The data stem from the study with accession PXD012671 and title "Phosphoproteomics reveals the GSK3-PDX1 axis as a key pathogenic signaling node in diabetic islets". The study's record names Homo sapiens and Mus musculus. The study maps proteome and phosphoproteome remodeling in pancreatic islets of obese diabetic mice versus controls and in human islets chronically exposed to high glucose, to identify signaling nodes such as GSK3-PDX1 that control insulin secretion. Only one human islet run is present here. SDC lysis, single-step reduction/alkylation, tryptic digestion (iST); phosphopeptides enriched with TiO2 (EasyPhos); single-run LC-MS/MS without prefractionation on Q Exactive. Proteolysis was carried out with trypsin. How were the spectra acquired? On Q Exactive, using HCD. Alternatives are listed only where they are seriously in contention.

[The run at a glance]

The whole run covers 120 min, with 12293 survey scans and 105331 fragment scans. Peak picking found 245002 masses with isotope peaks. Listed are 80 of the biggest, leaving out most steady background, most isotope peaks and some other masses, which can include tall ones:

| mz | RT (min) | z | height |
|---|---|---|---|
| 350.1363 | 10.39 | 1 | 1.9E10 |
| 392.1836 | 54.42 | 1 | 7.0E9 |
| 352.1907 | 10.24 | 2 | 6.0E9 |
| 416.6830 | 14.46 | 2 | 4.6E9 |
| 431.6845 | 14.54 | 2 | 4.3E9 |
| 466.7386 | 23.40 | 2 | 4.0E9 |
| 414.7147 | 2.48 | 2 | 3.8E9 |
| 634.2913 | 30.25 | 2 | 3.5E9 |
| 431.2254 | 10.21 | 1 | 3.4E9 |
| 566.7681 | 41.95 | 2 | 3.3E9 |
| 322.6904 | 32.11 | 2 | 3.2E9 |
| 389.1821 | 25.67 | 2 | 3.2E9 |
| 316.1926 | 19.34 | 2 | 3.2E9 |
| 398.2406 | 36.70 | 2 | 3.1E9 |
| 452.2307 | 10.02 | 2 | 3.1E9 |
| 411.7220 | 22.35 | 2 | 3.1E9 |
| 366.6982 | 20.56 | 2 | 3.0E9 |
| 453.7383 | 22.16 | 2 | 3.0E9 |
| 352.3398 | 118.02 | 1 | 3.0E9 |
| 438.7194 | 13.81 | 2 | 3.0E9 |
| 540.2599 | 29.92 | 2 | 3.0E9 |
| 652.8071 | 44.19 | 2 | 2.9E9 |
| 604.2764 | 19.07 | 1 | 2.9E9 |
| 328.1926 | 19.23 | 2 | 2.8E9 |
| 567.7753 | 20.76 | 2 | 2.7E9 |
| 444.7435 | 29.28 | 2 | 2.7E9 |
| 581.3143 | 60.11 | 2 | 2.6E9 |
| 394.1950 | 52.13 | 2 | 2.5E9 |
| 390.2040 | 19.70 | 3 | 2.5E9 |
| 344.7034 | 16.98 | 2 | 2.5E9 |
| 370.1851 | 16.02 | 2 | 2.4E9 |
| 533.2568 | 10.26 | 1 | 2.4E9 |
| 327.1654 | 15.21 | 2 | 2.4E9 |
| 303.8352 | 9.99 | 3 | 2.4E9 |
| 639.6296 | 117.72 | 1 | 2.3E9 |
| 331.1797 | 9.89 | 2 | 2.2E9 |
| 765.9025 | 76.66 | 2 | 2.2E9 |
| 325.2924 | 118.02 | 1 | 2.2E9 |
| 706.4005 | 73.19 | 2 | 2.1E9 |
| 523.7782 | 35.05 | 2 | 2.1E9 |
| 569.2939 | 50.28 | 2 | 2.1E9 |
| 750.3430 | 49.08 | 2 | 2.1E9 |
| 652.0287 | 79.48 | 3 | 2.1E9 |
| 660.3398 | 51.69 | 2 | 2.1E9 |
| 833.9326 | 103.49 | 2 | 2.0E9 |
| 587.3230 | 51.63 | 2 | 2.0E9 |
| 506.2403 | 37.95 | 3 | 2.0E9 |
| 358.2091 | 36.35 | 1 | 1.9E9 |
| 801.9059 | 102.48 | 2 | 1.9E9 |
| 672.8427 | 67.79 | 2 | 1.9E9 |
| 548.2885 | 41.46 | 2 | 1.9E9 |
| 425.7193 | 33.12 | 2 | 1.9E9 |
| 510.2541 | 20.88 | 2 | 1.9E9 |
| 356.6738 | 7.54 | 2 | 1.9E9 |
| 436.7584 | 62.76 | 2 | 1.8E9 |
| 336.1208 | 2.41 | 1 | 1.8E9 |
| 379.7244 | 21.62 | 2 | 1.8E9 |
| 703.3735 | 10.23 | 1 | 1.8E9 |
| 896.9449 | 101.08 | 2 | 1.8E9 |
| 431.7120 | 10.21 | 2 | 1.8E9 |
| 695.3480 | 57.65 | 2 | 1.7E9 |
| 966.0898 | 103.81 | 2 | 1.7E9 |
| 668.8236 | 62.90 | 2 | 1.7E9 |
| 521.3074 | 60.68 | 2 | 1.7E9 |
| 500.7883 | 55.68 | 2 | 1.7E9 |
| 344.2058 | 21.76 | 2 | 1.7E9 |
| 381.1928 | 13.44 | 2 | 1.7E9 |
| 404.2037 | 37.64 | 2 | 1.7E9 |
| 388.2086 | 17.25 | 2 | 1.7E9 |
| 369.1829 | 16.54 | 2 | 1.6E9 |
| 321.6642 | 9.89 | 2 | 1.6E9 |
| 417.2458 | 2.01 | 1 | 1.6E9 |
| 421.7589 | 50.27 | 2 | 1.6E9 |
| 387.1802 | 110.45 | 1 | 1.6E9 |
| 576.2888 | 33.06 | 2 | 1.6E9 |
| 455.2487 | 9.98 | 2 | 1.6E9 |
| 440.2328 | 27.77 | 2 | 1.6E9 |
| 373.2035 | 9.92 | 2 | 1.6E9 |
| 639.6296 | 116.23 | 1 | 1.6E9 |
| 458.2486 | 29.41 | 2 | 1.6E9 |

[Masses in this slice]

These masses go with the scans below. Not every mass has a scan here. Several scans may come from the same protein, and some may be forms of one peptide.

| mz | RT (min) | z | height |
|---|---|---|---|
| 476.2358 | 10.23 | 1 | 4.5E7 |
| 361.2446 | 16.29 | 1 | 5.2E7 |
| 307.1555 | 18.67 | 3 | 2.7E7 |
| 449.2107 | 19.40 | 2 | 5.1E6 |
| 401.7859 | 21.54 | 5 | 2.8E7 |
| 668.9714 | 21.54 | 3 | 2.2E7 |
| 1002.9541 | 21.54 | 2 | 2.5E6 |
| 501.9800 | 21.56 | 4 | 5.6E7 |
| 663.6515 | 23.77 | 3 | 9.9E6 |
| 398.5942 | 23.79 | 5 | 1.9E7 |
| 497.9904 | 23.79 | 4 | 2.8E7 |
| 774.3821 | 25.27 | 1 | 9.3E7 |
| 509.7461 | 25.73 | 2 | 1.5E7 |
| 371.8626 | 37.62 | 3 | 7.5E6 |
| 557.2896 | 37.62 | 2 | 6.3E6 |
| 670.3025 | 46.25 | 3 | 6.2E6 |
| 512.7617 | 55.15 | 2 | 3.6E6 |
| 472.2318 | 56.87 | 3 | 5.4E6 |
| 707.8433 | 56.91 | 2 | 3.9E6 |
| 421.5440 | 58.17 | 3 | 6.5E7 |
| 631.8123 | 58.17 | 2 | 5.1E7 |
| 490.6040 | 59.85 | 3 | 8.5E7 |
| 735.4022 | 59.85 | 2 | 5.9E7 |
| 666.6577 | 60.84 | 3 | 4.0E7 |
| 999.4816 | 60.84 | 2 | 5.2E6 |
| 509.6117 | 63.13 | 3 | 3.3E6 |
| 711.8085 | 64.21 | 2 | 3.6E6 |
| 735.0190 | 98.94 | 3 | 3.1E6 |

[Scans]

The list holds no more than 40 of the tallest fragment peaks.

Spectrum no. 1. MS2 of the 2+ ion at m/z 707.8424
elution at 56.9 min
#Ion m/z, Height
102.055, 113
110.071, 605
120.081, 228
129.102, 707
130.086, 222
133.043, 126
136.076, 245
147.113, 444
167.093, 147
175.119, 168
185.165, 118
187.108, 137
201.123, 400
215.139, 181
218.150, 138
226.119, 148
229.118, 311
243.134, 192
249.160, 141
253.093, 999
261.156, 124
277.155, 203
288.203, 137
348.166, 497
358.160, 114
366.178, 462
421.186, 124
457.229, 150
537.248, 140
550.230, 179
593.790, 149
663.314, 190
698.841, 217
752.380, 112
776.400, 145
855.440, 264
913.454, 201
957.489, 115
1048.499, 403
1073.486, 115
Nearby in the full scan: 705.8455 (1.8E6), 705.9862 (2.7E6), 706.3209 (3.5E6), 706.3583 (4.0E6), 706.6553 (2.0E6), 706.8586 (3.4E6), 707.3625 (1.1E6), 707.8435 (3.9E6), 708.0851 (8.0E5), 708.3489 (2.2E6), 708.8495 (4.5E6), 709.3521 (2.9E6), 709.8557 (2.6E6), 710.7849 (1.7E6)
Best match: EVLC[+57.0215]HLIEC[+57.0215]NK (prob. 99%)
Protein: Metalloendopeptidase OMA1, mitochondrial (OMA1, Q96E52)
Interpreted peaks:
102.055 → a1
110.071 → H immonium
129.102 → y1-H2O
130.086 → y1-NH3
133.043 → C(cam) immonium
147.113 → y1
201.123 → a2
215.139 → internal-IE-CO
229.118 → b2
243.134 → internal-IE
261.156 → y2
421.186 → y3
457.229 → y7(2+)
537.248 → y8(2+)
550.230 → y4
593.790 → y9(2+)
663.314 → y5
698.841 → precursor-H2O(2+)
752.380 → b6
776.400 → y6
913.454 → y7
1073.486 → y8

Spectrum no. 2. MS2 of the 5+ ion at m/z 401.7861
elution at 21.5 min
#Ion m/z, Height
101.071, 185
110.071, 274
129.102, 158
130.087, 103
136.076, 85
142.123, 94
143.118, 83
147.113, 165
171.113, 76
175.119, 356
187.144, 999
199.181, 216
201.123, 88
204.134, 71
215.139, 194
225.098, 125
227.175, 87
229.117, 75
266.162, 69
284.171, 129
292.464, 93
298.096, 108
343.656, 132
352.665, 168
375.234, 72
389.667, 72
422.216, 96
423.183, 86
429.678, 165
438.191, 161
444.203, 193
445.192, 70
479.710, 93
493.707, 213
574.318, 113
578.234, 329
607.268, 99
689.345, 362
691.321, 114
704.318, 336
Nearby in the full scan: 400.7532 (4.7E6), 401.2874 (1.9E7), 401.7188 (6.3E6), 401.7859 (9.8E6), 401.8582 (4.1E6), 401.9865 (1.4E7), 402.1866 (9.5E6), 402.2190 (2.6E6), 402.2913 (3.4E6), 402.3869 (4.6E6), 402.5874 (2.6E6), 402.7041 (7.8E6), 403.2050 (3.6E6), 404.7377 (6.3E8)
Best match: TLTPGGHAEHDGQPYC[+57.0215]HK (prob. 90%)
Protein: Cysteine-rich protein 2 (CRIP2, P52943)
Interpreted peaks:
101.071 → Q immonium
110.071 → H immonium
129.102 → y1-H2O
130.087 → y1-NH3
136.076 → Y immonium
147.113 → y1
187.144 → a2
215.139 → b2
266.162 → y2-H2O
284.171 → y2
298.096 → internal-C[+57.0215]H
352.665 → y5(2+)
444.203 → y3
493.707 → y8-H2O(2+)
607.268 → y4
704.318 → y5

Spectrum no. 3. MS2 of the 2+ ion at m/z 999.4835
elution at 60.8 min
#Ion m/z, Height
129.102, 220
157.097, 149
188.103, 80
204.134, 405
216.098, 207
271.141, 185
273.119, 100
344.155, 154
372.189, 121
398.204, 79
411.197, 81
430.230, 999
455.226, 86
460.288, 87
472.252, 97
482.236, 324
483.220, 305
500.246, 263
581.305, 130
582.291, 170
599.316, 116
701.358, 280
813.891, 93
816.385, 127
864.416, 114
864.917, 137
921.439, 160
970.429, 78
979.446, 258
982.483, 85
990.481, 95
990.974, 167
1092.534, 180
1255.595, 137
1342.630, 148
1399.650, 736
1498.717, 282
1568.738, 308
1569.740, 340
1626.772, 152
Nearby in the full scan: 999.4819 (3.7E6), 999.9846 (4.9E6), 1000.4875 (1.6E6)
Best match: GVNTGAVGSYIYDRDPEGK (prob. 99%)
Protein: Cysteine-rich protein 2 (CRIP2, P52943)
Interpreted peaks:
129.102 → a2
157.097 → b2
188.103 → internal-NT-CO
204.134 → y2
216.098 → internal-NT
271.141 → b3
273.119 → internal-NTG
344.155 → internal-NTGA
372.189 → b4
411.197 → b5-H2O
430.230 → y4
472.252 → a6
482.236 → b6-H2O
483.220 → b6-NH3
500.246 → b6
581.305 → b7-H2O
582.291 → b7-NH3
599.316 → b7
701.358 → y6
813.891 → y15(2+)
816.385 → y7
864.416 → y16(2+)
864.917 → y16(2+) 13C
921.439 → y17(2+)
979.446 → y8
990.481 → precursor-H2O(2+)
990.974 → precursor-NH3(2+)
1092.534 → y9
1255.595 → y10
1342.630 → y11
1399.650 → y12
1498.717 → y13
1568.738 → b15
1569.740 → b15 13C
1626.772 → y15

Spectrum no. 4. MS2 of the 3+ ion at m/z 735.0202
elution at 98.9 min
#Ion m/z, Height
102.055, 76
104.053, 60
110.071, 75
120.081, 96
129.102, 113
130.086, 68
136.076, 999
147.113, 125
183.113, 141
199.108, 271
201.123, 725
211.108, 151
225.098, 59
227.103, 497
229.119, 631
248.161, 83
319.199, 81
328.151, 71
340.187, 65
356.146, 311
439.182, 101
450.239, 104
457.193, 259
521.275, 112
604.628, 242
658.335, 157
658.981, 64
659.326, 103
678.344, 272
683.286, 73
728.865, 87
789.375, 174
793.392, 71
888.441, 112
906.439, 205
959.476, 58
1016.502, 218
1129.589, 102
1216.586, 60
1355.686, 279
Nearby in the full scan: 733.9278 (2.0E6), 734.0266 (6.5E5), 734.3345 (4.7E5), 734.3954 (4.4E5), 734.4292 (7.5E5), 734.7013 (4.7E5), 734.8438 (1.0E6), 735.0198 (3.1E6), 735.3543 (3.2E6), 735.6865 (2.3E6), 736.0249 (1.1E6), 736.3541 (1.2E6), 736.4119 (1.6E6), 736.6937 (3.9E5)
Best match: EVYPEETPELGAVMHAMATK (prob. 99%)
Protein: Glycosaminoglycan xylosylkinase (FAM20B, O75063)
Interpreted peaks:
102.055 → a1
104.053 → M immonium
110.071 → H immonium
129.102 → y1-H2O
130.086 → y1-NH3
136.076 → Y immonium
147.113 → y1
199.108 → internal-TP
201.123 → a2
211.108 → b2-H2O
227.103 → internal-PE
229.119 → b2
248.161 → y2
319.199 → y3
328.151 → internal-ETP
340.187 → internal-PEL
356.146 → internal-PEE
450.239 → y4
457.193 → internal-PEET
521.275 → y5
604.628 → y17(3+)
658.335 → y6
658.981 → y18(3+)
678.344 → y13(2+)
683.286 → internal-PEETPE
728.865 → y14(2+)
789.375 → y7
793.392 → y15(2+)
888.441 → y8
906.439 → y17(2+)
959.476 → y9
1016.502 → y10
1129.589 → y11
1355.686 → y13

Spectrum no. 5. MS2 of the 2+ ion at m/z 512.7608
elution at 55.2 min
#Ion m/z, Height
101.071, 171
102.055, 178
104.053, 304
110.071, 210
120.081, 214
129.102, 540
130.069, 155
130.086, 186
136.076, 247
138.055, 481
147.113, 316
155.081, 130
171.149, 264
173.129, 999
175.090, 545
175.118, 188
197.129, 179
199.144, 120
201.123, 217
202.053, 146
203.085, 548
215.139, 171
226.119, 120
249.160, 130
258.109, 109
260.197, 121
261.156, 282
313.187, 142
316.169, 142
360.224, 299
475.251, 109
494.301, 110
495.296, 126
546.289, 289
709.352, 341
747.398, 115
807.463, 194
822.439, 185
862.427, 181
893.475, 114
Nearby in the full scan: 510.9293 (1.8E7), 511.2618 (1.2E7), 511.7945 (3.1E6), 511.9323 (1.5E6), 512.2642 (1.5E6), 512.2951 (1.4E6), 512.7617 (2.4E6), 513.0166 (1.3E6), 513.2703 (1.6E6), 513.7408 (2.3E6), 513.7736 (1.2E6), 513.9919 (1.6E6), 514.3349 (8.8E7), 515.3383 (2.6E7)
Best match: MALYADVGGK (prob. 99%)
Protein: Translocon-associated protein subunit delta (SSR4, P51571)
Interpreted peaks:
104.053 → M immonium
129.102 → y1-H2O
130.086 → y1-NH3
136.076 → Y immonium
147.113 → y1
175.090 → a2
203.085 → b2
261.156 → y3
316.169 → b3
360.224 → y4
475.251 → y5
546.289 → y6
709.352 → y7
822.439 → y8
893.475 → y9

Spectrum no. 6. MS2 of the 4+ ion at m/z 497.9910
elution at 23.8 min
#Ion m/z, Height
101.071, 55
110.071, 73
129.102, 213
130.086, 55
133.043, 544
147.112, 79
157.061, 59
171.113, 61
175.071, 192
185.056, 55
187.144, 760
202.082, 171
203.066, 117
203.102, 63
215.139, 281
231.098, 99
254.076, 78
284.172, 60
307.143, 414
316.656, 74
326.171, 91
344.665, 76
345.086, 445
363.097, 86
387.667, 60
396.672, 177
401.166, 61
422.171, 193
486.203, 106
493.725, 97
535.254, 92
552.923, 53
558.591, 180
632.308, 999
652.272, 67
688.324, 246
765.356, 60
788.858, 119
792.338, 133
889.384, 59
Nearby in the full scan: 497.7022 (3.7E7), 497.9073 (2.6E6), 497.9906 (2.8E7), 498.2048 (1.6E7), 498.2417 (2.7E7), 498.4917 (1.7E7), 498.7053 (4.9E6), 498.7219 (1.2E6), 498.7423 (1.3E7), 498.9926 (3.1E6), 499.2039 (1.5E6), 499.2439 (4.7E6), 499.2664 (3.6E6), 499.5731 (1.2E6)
Best match: TLTPGGHAEHDGKPFC[+57.0215]HK (prob. 90%)
Protein: Cysteine-rich protein 2 (CRIP2, P52943)
Interpreted peaks:
110.071 → H immonium
129.102 → y1-H2O
130.086 → y1-NH3
133.043 → C(cam) immonium
147.112 → y1
187.144 → a2
215.139 → b2
284.172 → y2
344.665 → y5(2+)
558.591 → y15(3+)
688.324 → y5
788.858 → y14(2+)

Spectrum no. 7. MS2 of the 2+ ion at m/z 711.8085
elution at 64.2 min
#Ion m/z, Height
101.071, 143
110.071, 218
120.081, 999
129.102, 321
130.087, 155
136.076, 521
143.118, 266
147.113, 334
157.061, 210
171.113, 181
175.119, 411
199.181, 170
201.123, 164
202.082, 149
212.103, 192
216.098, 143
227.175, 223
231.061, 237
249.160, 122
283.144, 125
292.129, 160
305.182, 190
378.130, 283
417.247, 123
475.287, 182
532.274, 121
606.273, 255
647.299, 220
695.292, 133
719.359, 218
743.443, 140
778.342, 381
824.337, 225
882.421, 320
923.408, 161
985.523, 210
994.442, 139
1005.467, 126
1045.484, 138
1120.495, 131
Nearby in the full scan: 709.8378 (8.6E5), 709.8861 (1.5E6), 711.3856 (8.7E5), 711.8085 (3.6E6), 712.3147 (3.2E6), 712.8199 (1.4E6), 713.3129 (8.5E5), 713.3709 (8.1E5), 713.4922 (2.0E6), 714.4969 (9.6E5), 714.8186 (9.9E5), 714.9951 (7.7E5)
Best match: DDFYYLSQEDK (prob. 99%)
Protein: Vezatin (VEZT, Q9HBM0)
Interpreted peaks:
101.071 → Q immonium
120.081 → F immonium
129.102 → y1-H2O
130.087 → y1-NH3
136.076 → Y immonium
147.113 → y1
231.061 → b2
378.130 → b3
606.273 → y5
719.359 → y6
882.421 → y7
1045.484 → y8

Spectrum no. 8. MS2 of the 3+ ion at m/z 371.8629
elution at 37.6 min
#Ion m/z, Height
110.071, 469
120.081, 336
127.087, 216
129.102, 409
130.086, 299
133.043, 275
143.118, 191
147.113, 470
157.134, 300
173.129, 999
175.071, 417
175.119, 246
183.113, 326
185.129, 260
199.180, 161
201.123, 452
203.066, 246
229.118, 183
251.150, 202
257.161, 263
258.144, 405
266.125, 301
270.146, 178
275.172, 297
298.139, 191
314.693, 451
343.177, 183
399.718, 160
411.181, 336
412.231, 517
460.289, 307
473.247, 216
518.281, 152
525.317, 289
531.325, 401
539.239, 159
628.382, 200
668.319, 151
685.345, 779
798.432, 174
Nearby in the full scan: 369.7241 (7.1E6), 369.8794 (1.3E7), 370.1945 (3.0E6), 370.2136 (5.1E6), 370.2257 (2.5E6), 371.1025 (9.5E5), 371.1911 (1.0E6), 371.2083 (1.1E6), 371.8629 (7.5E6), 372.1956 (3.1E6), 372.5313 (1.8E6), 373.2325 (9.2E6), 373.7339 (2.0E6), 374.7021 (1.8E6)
Best match: LDSLC[+57.0215]LHQK (prob. 99%)
Protein: Uncharacterized protein CXorf38 (CXorf38, Q8TB03)
Interpreted peaks:
110.071 → H immonium
129.102 → y1-H2O
130.086 → y1-NH3
133.043 → C(cam) immonium
147.113 → y1
201.123 → a2
229.118 → b2
257.161 → y2-H2O
258.144 → y2-NH3
275.172 → y2
298.139 → b3-H2O
343.177 → y5(2+)
399.718 → y6(2+)
411.181 → internal-C[+57.0215]LH
412.231 → y3
525.317 → y4
539.239 → internal-C[+57.0215]LHQ
668.319 → y5-NH3
685.345 → y5
798.432 → y6

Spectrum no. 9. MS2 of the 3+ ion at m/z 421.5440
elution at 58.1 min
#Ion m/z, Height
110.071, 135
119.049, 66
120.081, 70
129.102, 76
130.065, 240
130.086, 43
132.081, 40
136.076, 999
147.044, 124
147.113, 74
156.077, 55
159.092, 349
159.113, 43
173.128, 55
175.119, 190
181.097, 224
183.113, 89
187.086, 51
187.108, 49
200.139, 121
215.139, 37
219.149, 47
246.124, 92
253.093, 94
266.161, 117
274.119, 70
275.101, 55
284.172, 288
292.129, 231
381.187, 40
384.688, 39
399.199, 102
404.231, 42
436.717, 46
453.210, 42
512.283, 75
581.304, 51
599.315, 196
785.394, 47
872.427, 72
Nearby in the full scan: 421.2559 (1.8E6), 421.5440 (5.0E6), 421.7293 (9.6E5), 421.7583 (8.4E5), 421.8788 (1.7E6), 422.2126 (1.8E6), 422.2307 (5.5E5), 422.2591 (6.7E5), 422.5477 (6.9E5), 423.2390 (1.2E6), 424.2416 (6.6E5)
Best match: YQVSWSLDHK (prob. 99%)
Protein: Translocon-associated protein subunit delta (SSR4, P51571)
Interpreted peaks:
110.071 → H immonium
129.102 → y1-H2O
130.086 → y1-NH3
136.076 → Y immonium
147.113 → y1
159.092 → W immonium
159.113 → internal-VS-CO
187.108 → internal-VS
253.093 → internal-DH
266.161 → y2-H2O
274.119 → b2-H2O
275.101 → b2-NH3
284.172 → y2
292.129 → b2
381.187 → y3-H2O
384.688 → y6-NH3(2+)
399.199 → y3
436.717 → y7(2+)
453.210 → internal-SLDH
512.283 → y4
581.304 → y5-H2O
599.315 → y5
785.394 → y6
872.427 → y7

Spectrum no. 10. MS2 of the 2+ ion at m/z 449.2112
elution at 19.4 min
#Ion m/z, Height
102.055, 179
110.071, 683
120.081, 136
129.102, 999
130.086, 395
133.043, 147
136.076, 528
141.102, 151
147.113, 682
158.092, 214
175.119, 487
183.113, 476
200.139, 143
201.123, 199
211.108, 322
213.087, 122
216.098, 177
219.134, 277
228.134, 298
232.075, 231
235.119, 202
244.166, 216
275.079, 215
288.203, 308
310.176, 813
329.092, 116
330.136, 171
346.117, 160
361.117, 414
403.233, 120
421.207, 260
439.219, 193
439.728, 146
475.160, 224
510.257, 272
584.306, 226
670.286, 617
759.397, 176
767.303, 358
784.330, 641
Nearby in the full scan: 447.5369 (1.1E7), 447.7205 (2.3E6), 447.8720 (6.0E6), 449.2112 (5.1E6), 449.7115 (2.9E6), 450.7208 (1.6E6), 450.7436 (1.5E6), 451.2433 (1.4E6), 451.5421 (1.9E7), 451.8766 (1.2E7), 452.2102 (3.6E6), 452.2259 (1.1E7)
Best match: LNC[+57.0215]AEYK (prob. 99%)
Protein: Uncharacterized protein CXorf38 (CXorf38, Q8TB03) (or a close relative)
Interpreted peaks:
102.055 → E immonium
129.102 → y1-H2O
130.086 → y1-NH3
133.043 → C(cam) immonium
136.076 → Y immonium
147.113 → y1
200.139 → a2
211.108 → b2-NH3
228.134 → b2
232.075 → internal-C[+57.0215]A
275.079 → internal-NC[+57.0215]
310.176 → y2
346.117 → internal-NC[+57.0215]A
361.117 → internal-C[+57.0215]AE
421.207 → y3-H2O
439.219 → y3
475.160 → internal-NC[+57.0215]AE
510.257 → y4
670.286 → y5
767.303 → y6-NH3
784.330 → y6

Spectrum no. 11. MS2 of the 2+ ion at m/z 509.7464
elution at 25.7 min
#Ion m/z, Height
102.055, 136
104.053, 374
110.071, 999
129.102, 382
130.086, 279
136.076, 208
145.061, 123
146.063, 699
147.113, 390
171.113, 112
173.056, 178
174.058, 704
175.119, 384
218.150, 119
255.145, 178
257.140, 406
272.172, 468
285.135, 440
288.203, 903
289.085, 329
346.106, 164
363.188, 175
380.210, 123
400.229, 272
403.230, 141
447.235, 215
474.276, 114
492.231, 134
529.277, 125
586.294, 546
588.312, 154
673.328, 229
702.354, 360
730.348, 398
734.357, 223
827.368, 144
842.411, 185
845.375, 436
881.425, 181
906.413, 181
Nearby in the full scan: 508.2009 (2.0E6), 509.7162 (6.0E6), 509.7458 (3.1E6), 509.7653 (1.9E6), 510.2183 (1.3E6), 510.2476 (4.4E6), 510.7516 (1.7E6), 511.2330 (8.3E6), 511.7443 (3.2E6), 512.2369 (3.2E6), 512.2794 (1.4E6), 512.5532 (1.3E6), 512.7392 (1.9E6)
Best match: HFLEESEK (prob. 99%)
Protein: Metalloendopeptidase OMA1, mitochondrial (OMA1, Q96E52)
Interpreted peaks:
102.055 → E immonium
110.071 → H immonium
129.102 → y1-H2O
130.086 → y1-NH3
147.113 → y1
257.140 → a2
285.135 → b2
363.188 → y3
380.210 → b3-H2O
492.231 → y4
734.357 → y6
881.425 → y7

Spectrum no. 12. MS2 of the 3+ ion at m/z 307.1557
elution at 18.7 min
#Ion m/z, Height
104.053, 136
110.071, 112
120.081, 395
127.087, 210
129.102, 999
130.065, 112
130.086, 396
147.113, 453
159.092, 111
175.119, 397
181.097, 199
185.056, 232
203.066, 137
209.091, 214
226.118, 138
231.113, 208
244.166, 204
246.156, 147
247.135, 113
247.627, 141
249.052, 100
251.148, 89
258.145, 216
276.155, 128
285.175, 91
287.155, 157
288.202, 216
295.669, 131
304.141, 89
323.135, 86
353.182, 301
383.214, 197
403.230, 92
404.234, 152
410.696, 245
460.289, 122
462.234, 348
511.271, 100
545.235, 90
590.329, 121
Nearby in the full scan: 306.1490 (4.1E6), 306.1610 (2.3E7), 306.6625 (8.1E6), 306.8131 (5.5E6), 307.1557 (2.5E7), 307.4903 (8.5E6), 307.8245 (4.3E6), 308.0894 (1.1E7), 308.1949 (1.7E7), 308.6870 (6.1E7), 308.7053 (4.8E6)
Best match: VDDKWEK (prob. 99%)
Protein: Vacuolar protein sorting-associated protein 35 (VPS35, Q96QK1)
Interpreted peaks:
129.102 → y1-H2O
130.086 → y1-NH3
147.113 → y1
159.092 → W immonium
258.145 → y2-H2O
276.155 → y2
287.155 → y4-NH3(2+)
295.669 → y4(2+)
353.182 → y5(2+)
410.696 → y6(2+)
462.234 → y3
545.235 → internal-DDKW
590.329 → y4

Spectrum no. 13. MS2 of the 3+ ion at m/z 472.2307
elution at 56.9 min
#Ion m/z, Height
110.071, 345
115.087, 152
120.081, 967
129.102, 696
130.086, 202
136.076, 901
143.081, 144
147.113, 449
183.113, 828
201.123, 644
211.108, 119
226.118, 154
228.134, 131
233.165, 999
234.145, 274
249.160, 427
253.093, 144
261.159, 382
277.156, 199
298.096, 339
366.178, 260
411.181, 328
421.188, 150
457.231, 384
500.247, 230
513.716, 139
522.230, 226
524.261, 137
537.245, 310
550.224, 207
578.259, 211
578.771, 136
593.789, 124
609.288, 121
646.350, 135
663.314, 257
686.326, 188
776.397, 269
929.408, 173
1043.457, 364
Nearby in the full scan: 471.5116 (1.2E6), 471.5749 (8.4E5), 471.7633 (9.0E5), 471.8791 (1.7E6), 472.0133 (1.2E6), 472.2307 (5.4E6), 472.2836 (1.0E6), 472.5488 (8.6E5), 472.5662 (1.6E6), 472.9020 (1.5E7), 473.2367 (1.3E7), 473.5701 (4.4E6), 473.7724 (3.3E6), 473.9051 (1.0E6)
The same neutral mass as scan 1, in a different charge state and at about the same time. The peaks in common include that scan's y2, y3, y4, y5, y6, y7(2+), y8(2+) and y9(2+).
Best match: EVLC[+57.0215]HLIEC[+57.0215]NK (prob. 99%)
Protein: Metalloendopeptidase OMA1, mitochondrial (OMA1, Q96E52)
Interpreted peaks:
110.071 → H immonium
129.102 → y1-H2O
130.086 → y1-NH3
147.113 → y1
201.123 → a2
211.108 → b2-H2O
261.159 → y2
411.181 → internal-LC[+57.0215]H
421.188 → y3
457.231 → y7(2+)
537.245 → y8(2+)
550.224 → y4
593.789 → y9(2+)
663.314 → y5
776.397 → y6
Likely also present: IFINNEWHESK, charge 3, m/z 472.90; its peaks: y2 234.145, y4 500.247, y5 686.326, y7 929.408, y8 1043.457

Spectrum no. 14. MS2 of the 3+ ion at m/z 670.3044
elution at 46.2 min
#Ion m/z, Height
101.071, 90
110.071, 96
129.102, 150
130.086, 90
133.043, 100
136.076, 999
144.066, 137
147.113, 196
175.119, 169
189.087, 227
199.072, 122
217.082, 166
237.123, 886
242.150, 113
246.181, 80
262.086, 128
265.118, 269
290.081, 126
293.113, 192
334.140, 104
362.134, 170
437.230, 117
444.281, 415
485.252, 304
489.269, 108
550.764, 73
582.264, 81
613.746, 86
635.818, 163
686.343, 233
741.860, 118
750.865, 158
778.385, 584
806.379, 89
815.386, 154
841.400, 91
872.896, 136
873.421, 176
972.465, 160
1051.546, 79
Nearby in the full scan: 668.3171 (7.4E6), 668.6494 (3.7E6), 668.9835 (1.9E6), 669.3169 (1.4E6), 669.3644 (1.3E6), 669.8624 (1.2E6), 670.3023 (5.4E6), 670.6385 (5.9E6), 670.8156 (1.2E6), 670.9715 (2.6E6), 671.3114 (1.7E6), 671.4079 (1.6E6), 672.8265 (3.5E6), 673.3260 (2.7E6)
Best match: DTYEETGLQGHPSQFSGR (prob. 99%)
Protein: Ribonuclease P protein subunit p40 (RPP40, O75818)
Interpreted peaks:
101.071 → Q immonium
110.071 → H immonium
136.076 → Y immonium
175.119 → y1
189.087 → a2
199.072 → b2-H2O
217.082 → b2
237.123 → internal-TY-CO
242.150 → internal-LQ
265.118 → internal-TY
293.113 → internal-YE
362.134 → b3-H2O
550.764 → y10(2+)
635.818 → y12(2+)
686.343 → y13(2+)
741.860 → y14-H2O(2+)
750.865 → y14(2+)
778.385 → y7
806.379 → y15-H2O(2+)
815.386 → y15(2+)
972.465 → y9

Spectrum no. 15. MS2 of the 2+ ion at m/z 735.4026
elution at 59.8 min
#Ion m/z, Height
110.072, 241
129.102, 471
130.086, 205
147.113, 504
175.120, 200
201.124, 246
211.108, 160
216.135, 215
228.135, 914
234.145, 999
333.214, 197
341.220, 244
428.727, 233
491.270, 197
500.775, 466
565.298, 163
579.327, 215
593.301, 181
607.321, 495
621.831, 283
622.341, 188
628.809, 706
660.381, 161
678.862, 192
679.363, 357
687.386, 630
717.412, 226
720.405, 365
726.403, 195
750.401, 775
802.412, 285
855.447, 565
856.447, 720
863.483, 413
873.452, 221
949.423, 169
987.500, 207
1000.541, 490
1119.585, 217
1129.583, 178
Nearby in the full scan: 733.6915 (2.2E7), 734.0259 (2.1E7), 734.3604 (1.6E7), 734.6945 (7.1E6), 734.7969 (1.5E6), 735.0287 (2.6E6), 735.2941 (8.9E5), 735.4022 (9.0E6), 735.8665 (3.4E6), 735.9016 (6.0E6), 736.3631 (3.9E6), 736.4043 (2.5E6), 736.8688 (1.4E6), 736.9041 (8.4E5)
Best match: LNLEHIATSSAVSK (prob. 99%)
Protein: Vacuolar protein sorting-associated protein 35 (VPS35, Q96QK1)
Interpreted peaks:
110.072 → H immonium
129.102 → y1-H2O
130.086 → y1-NH3
147.113 → y1
211.108 → b2-NH3
216.135 → y2-H2O
228.135 → b2
234.145 → y2
333.214 → y3
341.220 → b3
500.775 → y10(2+)
565.298 → y11(2+)
579.327 → a5
607.321 → b5
678.862 → y13(2+)
679.363 → y7
720.405 → b6
726.403 → precursor-H2O(2+)
750.401 → y8
863.483 → y9
1000.541 → y10
1119.585 → b11-H2O
1129.583 → y11
Likely also present: EVGPTNADPVC[+57.0215]LAK, charge 2, m/z 735.87; its peaks: y6 687.386, y7 802.412, y8 873.452, y9 987.500

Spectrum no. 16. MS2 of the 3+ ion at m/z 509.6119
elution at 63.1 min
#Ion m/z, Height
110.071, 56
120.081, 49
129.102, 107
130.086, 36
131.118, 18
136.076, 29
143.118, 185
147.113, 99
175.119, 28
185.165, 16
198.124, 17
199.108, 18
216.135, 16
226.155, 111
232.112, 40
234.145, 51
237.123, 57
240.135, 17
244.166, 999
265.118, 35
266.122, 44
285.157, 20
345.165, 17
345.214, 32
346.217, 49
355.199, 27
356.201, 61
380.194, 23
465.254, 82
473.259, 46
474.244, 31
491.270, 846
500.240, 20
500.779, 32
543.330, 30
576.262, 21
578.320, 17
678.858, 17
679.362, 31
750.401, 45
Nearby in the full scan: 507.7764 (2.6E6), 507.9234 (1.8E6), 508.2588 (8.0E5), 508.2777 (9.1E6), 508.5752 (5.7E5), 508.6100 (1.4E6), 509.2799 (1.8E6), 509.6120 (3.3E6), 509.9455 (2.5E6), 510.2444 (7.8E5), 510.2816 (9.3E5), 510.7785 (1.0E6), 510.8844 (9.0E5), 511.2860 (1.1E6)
Relative to scan 15, the neutral mass is about 57.02 Da heavier. The peaks in common include scan 15's y1, y2, y7, y8, y10(2+) and y13(2+). Shifted by that mass: scan 15's b2 to 285.157.
Best match: [+57.0215]-LNLEHIATSSAVSK (prob. 75%)
Protein: Vacuolar protein sorting-associated protein 35 (VPS35, Q96QK1), if the peptide is right
Interpreted peaks:
110.071 → H immonium
129.102 → y1-H2O
130.086 → y1-NH3
143.118 → a1
147.113 → y1
216.135 → y2-H2O
234.145 → y2
285.157 → b2
500.779 → y10(2+)
578.320 → y6
678.858 → y13(2+)
679.362 → y7
750.401 → y8

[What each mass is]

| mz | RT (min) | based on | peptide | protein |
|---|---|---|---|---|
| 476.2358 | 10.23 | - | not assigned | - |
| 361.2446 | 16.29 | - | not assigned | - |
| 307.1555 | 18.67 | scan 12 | VDDKWEK | VPS35 |
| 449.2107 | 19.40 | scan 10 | LNC[+57.0215]AEYK | CXorf38 (or a close relative) |
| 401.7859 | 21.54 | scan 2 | TLTPGGHAEHDGQPYC[+57.0215]HK | CRIP2 |
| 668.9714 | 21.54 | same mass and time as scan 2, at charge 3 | TLTPGGHAEHDGQPYC[+57.0215]HK | CRIP2 |
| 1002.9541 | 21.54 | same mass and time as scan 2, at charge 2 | TLTPGGHAEHDGQPYC[+57.0215]HK | CRIP2 |
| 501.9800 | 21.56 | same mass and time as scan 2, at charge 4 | TLTPGGHAEHDGQPYC[+57.0215]HK | CRIP2 |
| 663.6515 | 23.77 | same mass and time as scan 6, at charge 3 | TLTPGGHAEHDGKPFC[+57.0215]HK | CRIP2 |
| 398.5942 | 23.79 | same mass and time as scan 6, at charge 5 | TLTPGGHAEHDGKPFC[+57.0215]HK | CRIP2 |
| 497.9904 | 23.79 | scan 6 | TLTPGGHAEHDGKPFC[+57.0215]HK | CRIP2 |
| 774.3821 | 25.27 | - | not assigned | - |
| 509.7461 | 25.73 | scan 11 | HFLEESEK | OMA1 |
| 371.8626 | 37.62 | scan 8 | LDSLC[+57.0215]LHQK | CXorf38 |
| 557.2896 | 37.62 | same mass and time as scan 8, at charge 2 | LDSLC[+57.0215]LHQK | CXorf38 |
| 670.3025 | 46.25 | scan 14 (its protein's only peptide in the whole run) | DTYEETGLQGHPSQFSGR | RPP40 (rests on one peptide) |
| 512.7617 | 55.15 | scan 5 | MALYADVGGK | SSR4 |
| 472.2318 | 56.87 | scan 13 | EVLC[+57.0215]HLIEC[+57.0215]NK | OMA1 |
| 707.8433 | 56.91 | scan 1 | EVLC[+57.0215]HLIEC[+57.0215]NK | OMA1 |
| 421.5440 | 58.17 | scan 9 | YQVSWSLDHK | SSR4 |
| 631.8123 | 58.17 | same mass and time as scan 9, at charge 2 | YQVSWSLDHK | SSR4 |
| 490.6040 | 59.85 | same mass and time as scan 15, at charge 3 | LNLEHIATSSAVSK | VPS35 |
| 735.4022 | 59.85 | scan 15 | LNLEHIATSSAVSK | VPS35 |
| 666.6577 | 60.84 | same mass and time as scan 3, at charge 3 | GVNTGAVGSYIYDRDPEGK | CRIP2 |
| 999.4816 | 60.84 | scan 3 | GVNTGAVGSYIYDRDPEGK | CRIP2 |
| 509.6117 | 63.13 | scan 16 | [+57.0215]-LNLEHIATSSAVSK (uncertain) | VPS35, if the peptide is right |
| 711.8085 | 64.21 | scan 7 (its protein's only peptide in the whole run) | DDFYYLSQEDK | VEZT (rests on one peptide) |
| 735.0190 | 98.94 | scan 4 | EVYPEETPELGAVMHAMATK | FAM20B |

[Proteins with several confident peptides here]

- Scans 1, 11 and 13: 2 peptides of Metalloendopeptidase OMA1, mitochondrial (OMA1, Q96E52). These scans cover residues 265-275 and 483-490 of its 524 residues.
- Scans 2, 3 and 6: 3 peptides of Cysteine-rich protein 2 (CRIP2, P52943). These scans cover residues 38-55, 159-176 and 187-205 of its 208 residues.
- Scans 5 and 9: 2 peptides of Translocon-associated protein subunit delta (SSR4, P51571). These scans cover residues 64-73 and 86-95 of its 173 residues.
- Scans 8 and 10: 2 peptides of Uncharacterized protein CXorf38 (CXorf38, Q8TB03). These scans cover residues 10-16 and 296-304 of its 319 residues. 1 of the peptides could also come from a close relative.
- Scans 12 and 15: 2 peptides of Vacuolar protein sorting-associated protein 35 (VPS35, Q96QK1). These scans cover residues 383-396 and 549-555 of its 796 residues. Scan 16 may belong here too.